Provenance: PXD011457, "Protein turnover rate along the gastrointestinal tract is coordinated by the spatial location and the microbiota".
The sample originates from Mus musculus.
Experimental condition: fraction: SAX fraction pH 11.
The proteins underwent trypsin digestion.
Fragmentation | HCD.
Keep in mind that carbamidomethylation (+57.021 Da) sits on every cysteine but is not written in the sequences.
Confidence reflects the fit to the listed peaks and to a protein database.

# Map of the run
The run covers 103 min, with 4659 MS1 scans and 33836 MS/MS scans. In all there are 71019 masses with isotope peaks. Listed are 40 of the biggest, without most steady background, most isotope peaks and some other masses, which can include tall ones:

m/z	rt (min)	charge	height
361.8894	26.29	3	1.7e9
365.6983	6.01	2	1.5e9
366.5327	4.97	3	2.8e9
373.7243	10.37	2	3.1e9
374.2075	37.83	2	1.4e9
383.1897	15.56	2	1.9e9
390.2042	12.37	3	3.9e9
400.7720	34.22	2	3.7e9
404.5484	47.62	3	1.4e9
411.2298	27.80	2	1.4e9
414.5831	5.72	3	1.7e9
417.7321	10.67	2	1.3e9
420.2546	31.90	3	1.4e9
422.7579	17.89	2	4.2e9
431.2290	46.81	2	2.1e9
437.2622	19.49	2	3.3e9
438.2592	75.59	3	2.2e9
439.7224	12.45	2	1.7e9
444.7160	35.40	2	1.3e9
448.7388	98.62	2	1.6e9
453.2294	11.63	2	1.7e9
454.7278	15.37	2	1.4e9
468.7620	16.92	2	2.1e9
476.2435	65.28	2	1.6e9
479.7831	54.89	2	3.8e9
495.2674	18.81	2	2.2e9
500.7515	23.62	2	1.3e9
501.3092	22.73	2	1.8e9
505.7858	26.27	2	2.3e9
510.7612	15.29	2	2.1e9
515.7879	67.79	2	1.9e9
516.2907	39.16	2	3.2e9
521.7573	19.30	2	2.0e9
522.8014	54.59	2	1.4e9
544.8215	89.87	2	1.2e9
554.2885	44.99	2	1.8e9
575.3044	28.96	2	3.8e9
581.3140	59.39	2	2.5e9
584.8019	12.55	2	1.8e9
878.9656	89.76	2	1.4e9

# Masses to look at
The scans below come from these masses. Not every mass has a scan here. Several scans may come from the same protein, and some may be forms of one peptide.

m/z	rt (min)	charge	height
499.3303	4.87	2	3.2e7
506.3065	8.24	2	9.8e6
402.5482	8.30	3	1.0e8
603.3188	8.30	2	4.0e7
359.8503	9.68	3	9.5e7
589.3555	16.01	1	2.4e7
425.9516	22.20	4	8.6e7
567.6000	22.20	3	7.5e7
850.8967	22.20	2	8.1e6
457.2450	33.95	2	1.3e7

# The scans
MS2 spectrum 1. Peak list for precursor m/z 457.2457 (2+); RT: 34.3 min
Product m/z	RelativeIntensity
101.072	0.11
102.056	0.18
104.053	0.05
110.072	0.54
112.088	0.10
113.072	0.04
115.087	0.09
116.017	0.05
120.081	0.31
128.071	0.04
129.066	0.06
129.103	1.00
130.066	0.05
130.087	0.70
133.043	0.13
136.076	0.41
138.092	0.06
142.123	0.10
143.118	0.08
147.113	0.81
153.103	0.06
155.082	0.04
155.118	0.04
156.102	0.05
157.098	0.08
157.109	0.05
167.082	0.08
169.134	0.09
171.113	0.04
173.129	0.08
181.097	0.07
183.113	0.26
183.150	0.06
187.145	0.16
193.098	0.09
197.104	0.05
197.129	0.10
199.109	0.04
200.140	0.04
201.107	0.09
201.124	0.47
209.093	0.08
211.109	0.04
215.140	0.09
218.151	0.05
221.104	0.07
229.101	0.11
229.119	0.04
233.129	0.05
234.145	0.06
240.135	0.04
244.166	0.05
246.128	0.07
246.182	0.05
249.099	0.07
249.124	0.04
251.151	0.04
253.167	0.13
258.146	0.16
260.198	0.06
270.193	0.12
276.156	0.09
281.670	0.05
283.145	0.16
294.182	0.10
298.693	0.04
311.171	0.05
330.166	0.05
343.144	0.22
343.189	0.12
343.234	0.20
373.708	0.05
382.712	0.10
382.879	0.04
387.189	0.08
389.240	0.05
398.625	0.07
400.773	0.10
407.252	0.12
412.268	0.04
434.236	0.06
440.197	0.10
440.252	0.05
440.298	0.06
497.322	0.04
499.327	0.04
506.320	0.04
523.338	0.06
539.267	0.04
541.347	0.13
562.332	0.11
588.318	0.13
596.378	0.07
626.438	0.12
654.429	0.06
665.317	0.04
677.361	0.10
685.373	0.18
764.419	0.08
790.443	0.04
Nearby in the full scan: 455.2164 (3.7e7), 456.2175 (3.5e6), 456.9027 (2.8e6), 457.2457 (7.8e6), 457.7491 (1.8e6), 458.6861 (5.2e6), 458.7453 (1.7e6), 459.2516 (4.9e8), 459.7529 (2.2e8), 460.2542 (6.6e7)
Assigned peaks: {"102.056": "a1", "104.053": "Imm-M", "129.103": "y1-18", "130.087": "y1-17", "147.113": "y1", "201.124": "a2", "211.109": "b2-18", "229.119": "b2", "246.182": "y2", "311.171": "internal NPV", "343.144": "internal PMN", "343.189": "y6^2", "343.234": "y3", "440.197": "internal PMNP", "440.252": "y4-17", "539.267": "internal PMNPV", "588.318": "y5", "685.373": "y6"}
Shortlist: {"EVPMNPVK": "leaning"}

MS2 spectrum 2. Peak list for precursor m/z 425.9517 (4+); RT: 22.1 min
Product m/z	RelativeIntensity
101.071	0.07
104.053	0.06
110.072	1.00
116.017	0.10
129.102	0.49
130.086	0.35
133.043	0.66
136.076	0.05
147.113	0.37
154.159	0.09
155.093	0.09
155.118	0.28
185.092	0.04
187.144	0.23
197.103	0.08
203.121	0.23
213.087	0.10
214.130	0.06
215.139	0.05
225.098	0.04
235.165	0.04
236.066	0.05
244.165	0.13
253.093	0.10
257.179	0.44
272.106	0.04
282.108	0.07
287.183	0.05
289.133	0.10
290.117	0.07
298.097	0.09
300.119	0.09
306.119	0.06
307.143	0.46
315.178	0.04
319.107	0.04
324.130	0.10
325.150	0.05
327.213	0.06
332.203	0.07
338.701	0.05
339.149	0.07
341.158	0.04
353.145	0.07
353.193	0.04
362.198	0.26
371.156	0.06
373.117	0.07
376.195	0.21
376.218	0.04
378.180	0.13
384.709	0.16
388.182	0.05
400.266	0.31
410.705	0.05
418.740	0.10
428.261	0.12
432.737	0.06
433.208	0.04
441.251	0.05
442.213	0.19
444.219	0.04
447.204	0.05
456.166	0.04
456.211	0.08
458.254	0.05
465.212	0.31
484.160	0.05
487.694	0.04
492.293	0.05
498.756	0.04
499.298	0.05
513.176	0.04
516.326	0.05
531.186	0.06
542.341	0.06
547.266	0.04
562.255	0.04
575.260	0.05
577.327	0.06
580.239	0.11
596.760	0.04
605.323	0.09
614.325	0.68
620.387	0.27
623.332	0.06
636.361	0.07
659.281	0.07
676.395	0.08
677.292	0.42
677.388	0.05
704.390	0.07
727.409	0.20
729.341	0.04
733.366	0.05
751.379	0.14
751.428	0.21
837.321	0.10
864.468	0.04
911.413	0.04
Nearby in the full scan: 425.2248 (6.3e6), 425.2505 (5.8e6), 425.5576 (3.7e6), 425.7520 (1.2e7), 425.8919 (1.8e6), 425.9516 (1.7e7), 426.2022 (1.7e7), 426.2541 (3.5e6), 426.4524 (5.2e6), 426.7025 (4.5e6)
Assigned peaks: {"110.072": "Imm-H", "129.102": "y1-18", "130.086": "y1-17", "133.043": "Imm-C(cam)", "147.113": "y1", "282.108": "y5-17^2", "289.133": "y2-18", "290.117": "y2-17", "300.119": "internal PDS", "307.143": "y2", "315.178": "internal GRT", "319.107": "internal SAC", "324.130": "internal ADH", "327.213": "b3", "339.149": "y6^2", "371.156": "internal PDSA", "373.117": "internal CPD", "378.180": "y3", "400.266": "a4", "428.261": "b4", "432.737": "b8^2", "447.204": "y4-18", "465.212": "y4", "484.160": "internal ADHC", "487.694": "y8^2", "531.186": "internal PDSAC", "580.239": "y5", "659.281": "y6-18", "677.292": "y6", "727.409": "b7", "837.321": "y7", "864.468": "b8"}
Shortlist: {"LGRTIADHCPDSACK": "confident"}

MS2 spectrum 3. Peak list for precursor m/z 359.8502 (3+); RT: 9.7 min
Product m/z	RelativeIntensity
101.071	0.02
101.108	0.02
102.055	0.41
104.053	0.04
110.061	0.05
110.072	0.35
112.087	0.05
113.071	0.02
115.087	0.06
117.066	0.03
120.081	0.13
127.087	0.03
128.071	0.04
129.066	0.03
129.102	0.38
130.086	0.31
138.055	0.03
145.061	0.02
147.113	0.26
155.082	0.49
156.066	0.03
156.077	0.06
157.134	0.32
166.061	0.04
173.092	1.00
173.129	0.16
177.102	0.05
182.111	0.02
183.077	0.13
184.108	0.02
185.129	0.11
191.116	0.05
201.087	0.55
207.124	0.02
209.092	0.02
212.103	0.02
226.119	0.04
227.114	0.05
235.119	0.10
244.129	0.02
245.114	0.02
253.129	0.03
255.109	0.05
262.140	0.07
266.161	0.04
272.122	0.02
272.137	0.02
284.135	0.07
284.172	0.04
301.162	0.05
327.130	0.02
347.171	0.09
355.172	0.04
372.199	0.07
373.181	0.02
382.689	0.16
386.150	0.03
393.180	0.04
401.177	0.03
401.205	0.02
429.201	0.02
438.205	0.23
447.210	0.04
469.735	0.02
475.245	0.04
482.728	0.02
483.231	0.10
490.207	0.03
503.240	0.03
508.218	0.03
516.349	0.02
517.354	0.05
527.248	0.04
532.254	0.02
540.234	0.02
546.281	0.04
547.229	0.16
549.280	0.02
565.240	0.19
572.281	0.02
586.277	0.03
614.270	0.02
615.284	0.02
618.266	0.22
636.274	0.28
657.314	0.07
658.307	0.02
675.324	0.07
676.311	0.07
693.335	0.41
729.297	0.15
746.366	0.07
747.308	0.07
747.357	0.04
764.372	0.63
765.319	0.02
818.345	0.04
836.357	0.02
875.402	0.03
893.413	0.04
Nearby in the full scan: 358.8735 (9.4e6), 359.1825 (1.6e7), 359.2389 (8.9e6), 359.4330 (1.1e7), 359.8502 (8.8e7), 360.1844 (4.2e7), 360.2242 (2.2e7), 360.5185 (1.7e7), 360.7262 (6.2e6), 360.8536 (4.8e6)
Assigned peaks: {"101.108": "Imm-K", "102.055": "Imm-E", "104.053": "Imm-M", "112.087": "Imm-R-17", "129.102": "y1-18", "130.086": "y1-17", "147.113": "y1", "157.134": "a2", "185.129": "b2", "244.129": "y2-18", "245.114": "y2-17", "262.140": "y2", "272.122": "internal AEA", "301.162": "internal GSR", "347.171": "y6^2", "372.199": "internal AGSR", "382.689": "y7^2", "393.180": "y3", "438.205": "y8-18^2", "447.210": "y8^2", "482.728": "y9^2", "490.207": "internal SRMD", "532.254": "y4-17", "549.280": "y4", "675.324": "y6-18", "676.311": "y6-17", "693.335": "y6", "746.366": "y7-18", "764.372": "y7", "875.402": "y8-18", "893.413": "y8"}
Shortlist: {"IAEAGSRMDK": "confident"}

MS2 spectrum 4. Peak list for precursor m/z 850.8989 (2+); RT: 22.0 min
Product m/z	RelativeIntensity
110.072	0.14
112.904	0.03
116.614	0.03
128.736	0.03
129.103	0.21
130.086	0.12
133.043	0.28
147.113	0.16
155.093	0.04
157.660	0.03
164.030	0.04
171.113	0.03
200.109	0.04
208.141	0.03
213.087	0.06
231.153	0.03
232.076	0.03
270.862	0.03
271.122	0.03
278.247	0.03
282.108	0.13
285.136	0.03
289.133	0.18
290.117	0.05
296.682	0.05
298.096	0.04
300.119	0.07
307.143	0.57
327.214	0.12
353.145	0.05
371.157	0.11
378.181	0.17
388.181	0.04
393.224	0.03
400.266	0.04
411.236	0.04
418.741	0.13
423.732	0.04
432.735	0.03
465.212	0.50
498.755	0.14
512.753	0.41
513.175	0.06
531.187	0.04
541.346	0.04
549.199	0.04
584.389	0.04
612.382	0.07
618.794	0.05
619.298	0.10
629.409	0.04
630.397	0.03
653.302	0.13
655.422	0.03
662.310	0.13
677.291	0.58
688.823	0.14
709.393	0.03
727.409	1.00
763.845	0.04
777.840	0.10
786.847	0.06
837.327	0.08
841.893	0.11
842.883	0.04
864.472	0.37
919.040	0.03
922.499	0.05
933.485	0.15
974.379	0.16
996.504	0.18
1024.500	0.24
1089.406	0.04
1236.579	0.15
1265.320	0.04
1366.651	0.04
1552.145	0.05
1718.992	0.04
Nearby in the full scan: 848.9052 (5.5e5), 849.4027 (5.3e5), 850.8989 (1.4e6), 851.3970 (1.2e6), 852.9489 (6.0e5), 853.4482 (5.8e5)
Same neutral mass as scan 2, at another charge and at about the same time. Shared peaks include scan 2's b8, b8^2, y1, y2, y3, y4, y6 and y7.
Assigned peaks: {"110.072": "Imm-H", "129.103": "y1-18", "130.086": "y1-17", "133.043": "Imm-C(cam)", "147.113": "y1", "171.113": "b2", "213.087": "internal PD", "232.076": "internal AC", "282.108": "internal PDS-18", "289.133": "y2-18", "290.117": "y2-17", "298.096": "internal HC", "300.119": "internal PDS", "307.143": "y2", "327.214": "b3", "371.157": "internal PDSA", "378.181": "y3", "411.236": "b4-17", "423.732": "b8-18^2", "432.735": "b8^2", "465.212": "y4", "512.753": "b9^2", "531.187": "internal PDSAC", "541.346": "b5", "584.389": "a6", "612.382": "b6", "618.794": "b11^2", "653.302": "b12-18^2", "662.310": "b12^2", "677.291": "y6", "688.823": "b13-18^2", "709.393": "b7-18", "727.409": "b7", "777.840": "b14^2", "837.327": "y7", "841.893": "precursor-18^2", "864.472": "b8", "974.379": "y8", "996.504": "a9", "1024.500": "b9", "1089.406": "y9", "1236.579": "b11"}
Shortlist: {"LGRTIADHCPDSACK": "confident"}

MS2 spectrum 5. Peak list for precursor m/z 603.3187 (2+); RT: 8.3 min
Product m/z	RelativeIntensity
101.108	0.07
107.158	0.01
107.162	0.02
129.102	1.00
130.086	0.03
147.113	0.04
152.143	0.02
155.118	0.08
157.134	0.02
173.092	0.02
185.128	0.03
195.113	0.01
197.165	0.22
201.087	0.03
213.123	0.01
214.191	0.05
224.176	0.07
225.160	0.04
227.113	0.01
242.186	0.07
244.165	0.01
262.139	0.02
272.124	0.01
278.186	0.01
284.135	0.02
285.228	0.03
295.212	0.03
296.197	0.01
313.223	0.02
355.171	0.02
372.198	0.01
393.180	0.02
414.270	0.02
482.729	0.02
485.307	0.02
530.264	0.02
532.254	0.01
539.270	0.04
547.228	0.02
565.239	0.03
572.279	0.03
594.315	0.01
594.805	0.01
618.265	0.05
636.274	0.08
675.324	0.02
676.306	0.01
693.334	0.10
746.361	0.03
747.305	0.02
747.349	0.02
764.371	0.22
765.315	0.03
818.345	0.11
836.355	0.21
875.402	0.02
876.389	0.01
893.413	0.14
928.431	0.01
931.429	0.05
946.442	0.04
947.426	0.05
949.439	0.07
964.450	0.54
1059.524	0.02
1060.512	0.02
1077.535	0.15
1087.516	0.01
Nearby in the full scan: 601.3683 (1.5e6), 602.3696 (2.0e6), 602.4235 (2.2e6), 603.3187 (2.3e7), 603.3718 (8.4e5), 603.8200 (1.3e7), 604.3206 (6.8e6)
Against scan 3, this peptide measures about 128.09 Da heavier. The peaks in common include that scan's y1, y2, y3, y6, y7, y8 and y9^2. Shifted by that mass: that scan's b2 to 313.223 (b3 here).
Assigned peaks: {"101.108": "a1", "129.102": "y1-18", "130.086": "y1-17", "147.113": "y1", "157.134": "internal IA-28", "173.092": "internal AE-28", "185.128": "internal IA", "201.087": "internal AE", "214.191": "a2", "224.176": "b2-18", "225.160": "b2-17", "242.186": "b2", "262.139": "y2", "272.124": "internal AEA", "285.228": "a3", "295.212": "b3-18", "296.197": "b3-17", "313.223": "b3", "372.198": "internal AGSR", "393.180": "y3", "482.729": "y9^2", "530.264": "b10^2", "532.254": "y4-17", "539.270": "y10^2", "594.315": "precursor-18^2", "594.805": "precursor-17^2", "675.324": "y6-18", "676.306": "y6-17", "693.334": "y6", "746.361": "y7-18", "747.349": "y7-17", "764.371": "y7", "875.402": "y8-18", "876.389": "y8-17", "893.413": "y8", "946.442": "y9-18", "947.426": "y9-17", "964.450": "y9", "1059.524": "b10", "1060.512": "y10-17", "1077.535": "y10"}
Shortlist: {"KIAEAGSRMDK": "confident"}

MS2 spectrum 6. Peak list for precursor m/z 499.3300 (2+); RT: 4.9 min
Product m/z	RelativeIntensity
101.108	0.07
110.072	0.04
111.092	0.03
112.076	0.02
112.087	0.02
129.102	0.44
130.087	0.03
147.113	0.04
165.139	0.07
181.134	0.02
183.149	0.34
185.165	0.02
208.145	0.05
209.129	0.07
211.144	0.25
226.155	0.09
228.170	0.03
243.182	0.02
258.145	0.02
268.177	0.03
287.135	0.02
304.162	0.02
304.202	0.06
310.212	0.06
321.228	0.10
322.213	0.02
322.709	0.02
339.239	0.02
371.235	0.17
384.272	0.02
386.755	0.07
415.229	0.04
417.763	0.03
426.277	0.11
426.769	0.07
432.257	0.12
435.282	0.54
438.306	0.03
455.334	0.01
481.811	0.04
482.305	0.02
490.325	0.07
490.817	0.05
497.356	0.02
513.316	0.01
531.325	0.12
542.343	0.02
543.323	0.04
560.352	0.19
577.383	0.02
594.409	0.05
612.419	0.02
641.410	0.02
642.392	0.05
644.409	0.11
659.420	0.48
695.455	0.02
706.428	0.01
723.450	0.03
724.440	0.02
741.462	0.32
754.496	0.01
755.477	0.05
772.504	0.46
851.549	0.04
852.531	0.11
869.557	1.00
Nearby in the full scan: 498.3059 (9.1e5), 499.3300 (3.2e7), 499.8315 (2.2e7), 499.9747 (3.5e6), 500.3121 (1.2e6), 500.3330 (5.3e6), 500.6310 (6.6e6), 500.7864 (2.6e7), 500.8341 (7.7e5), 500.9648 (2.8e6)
Assigned peaks: {"101.108": "a1", "112.087": "Imm-R-17", "129.102": "y1-18", "130.087": "y1-17", "147.113": "y1", "208.145": "b2-18", "209.129": "b2-17", "211.144": "b4-17^2", "226.155": "b2", "228.170": "internal VK", "258.145": "y2-18", "310.212": "internal PLV", "321.228": "b3-18", "322.213": "b3-17", "339.239": "b3", "384.272": "internal VKR", "386.755": "y6^2", "415.229": "y3-17", "417.763": "b7-17^2", "426.277": "b7^2", "426.769": "y7-17^2", "432.257": "y3", "435.282": "y7^2", "438.306": "b4", "490.325": "precursor-18^2", "490.817": "precursor-17^2", "497.356": "internal LVKR", "513.316": "internal VKRE", "542.343": "y4-18", "543.323": "y4-17", "560.352": "y4", "594.409": "internal PLVKR", "641.410": "y5-18", "642.392": "y5-17", "659.420": "y5", "723.450": "internal PLVKRE", "754.496": "y6-18", "755.477": "y6-17", "772.504": "y6", "851.549": "b7", "852.531": "y7-17", "869.557": "y7"}
Shortlist: {"KPLVKREK": "confident"}

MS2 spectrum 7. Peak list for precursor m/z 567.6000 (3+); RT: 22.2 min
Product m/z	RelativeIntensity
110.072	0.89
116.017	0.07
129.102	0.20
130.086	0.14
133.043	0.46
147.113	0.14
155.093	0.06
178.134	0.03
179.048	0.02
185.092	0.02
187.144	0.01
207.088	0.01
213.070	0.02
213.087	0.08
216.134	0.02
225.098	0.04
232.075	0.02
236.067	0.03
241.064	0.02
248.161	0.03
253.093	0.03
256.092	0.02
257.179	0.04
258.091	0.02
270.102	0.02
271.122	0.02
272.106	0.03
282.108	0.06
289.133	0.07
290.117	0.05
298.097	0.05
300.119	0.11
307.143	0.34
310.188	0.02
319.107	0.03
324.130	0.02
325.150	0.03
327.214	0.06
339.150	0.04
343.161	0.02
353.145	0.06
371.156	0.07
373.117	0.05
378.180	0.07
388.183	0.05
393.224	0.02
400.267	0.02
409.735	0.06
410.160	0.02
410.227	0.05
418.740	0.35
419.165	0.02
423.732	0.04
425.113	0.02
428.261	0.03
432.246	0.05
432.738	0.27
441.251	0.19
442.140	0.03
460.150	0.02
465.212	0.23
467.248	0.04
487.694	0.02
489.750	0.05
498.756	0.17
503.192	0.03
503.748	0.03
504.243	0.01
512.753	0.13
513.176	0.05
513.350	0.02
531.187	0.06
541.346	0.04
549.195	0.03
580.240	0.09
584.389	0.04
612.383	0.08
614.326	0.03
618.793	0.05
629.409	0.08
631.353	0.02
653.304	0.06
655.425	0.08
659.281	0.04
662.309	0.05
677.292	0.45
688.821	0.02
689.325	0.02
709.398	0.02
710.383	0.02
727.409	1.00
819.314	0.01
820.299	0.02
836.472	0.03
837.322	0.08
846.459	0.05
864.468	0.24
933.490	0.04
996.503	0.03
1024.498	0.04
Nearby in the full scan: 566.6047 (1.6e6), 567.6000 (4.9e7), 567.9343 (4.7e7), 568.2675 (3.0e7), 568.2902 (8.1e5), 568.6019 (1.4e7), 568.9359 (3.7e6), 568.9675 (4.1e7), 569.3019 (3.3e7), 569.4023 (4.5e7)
Same neutral mass as scan 2, in a different charge state and at about the same time. Shared peaks include that scan's y2, y3, y4, y5, y6, y6^2, y7 and y8^2.
Assigned peaks: {"110.072": "Imm-H", "129.102": "y1-18", "130.086": "y1-17", "133.043": "Imm-C(cam)", "147.113": "y1", "185.092": "internal PD-28", "213.087": "internal PD", "225.098": "internal DH-28", "232.075": "internal AC", "253.093": "internal DH", "258.091": "internal CP", "270.102": "internal HC-28", "282.108": "y5-17^2", "289.133": "y2-18", "290.117": "y2-17", "298.097": "internal HC", "300.119": "internal PDS", "307.143": "y2", "310.188": "b3-17", "319.107": "internal SAC", "324.130": "internal ADH", "327.214": "b3", "339.150": "y6^2", "371.156": "internal PDSA", "373.117": "internal CPD", "378.180": "y3", "400.267": "a4", "410.160": "y7-18^2", "419.165": "y7^2", "423.732": "b8-18^2", "428.261": "b4", "432.738": "b8^2", "460.150": "internal CPDS", "465.212": "y4", "487.694": "y8^2", "503.748": "b9-18^2", "504.243": "b9-17^2", "512.753": "b9^2", "513.350": "a5", "531.187": "internal PDSAC", "541.346": "b5", "580.240": "y5", "584.389": "a6", "612.383": "b6", "618.793": "b11^2", "653.304": "b12-18^2", "659.281": "y6-18", "662.309": "b12^2", "677.292": "y6", "688.821": "b13-18^2", "689.325": "b13-18^2 isotope", "709.398": "b7-18", "710.383": "b7-17", "727.409": "b7", "819.314": "y7-18", "820.299": "y7-17", "836.472": "a8", "837.322": "y7", "846.459": "b8-18", "864.468": "b8", "996.503": "a9", "1024.498": "b9"}
Shortlist: {"LGRTIADHCPDSACK": "confident"}

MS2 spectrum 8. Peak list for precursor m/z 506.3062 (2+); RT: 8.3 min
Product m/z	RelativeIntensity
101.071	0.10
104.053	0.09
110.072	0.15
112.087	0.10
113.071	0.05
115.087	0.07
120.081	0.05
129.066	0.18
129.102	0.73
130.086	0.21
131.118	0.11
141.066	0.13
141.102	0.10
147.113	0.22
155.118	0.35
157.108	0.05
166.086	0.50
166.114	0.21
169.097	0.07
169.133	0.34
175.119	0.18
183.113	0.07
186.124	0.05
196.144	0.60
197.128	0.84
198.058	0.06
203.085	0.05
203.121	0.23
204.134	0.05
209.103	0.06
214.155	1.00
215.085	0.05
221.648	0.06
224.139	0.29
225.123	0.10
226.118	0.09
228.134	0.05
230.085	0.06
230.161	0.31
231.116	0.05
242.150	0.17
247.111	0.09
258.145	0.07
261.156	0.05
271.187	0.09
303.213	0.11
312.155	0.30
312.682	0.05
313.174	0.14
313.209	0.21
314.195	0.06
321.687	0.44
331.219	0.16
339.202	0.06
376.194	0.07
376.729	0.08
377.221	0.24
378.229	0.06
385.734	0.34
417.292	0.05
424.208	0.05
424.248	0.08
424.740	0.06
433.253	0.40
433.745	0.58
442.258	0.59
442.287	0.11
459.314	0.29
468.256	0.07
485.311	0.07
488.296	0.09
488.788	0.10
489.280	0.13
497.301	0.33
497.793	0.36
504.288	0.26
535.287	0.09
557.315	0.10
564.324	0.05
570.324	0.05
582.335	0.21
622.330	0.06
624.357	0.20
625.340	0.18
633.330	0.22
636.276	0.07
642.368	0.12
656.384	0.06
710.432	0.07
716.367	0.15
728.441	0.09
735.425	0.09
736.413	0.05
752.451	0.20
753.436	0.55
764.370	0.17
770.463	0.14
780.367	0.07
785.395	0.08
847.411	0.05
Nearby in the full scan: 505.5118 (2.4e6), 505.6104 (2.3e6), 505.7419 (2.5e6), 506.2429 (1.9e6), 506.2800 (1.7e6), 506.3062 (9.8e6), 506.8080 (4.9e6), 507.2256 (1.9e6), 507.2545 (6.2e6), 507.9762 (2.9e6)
Assigned peaks: {"101.071": "a1", "112.087": "Imm-R-17", "129.102": "y1-18", "130.086": "y1-17", "147.113": "y1", "214.155": "a2", "224.139": "b2-18", "225.123": "b2-17", "242.150": "b2", "303.213": "y2", "312.155": "internal PVD", "339.202": "b3", "376.729": "y6-18^2", "377.221": "y6-17^2", "385.734": "y6^2", "424.248": "b7-18^2", "424.740": "b7-17^2", "433.253": "b7^2", "442.287": "y3-17", "459.314": "y3", "468.256": "internal PVDR", "497.301": "precursor-18^2", "497.793": "precursor-17^2", "535.287": "b5-18", "557.315": "y4-17", "624.357": "internal PVDRR", "656.384": "y5-17", "752.451": "y6-18", "753.436": "y6-17", "770.463": "y6"}
Shortlist: {"QLPVDRRK": "fairly confident"}

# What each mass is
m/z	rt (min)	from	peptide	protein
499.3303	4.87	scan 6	KPLVKREK	Ctnna1 (or a close relative)
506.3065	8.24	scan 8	QLPVDRRK	Eps8
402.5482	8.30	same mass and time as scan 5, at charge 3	KIAEAGSRMDK	Ctnna1 (or a close relative)
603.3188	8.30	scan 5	KIAEAGSRMDK	Ctnna1 (or a close relative)
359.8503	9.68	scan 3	IAEAGSRMDK	Ctnna1 (or a close relative)
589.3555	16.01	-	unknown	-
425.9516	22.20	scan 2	LGRTIADHCPDSACK	Ctnna1
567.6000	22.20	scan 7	LGRTIADHCPDSACK	Ctnna1
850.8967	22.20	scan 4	LGRTIADHCPDSACK	Ctnna1
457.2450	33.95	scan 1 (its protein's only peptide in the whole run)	EVPMNPVK (uncertain)	Irf6, if the peptide is right (rests on one peptide)

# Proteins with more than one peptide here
- Scans 2, 3, 4, 5, 6 and 7: 4 peptides of Catenin alpha-1 (Ctnna1, P26231). These scans cover residues 748-773 and 867-874 of its 906 residues. 3 of the peptides could also come from a close relative.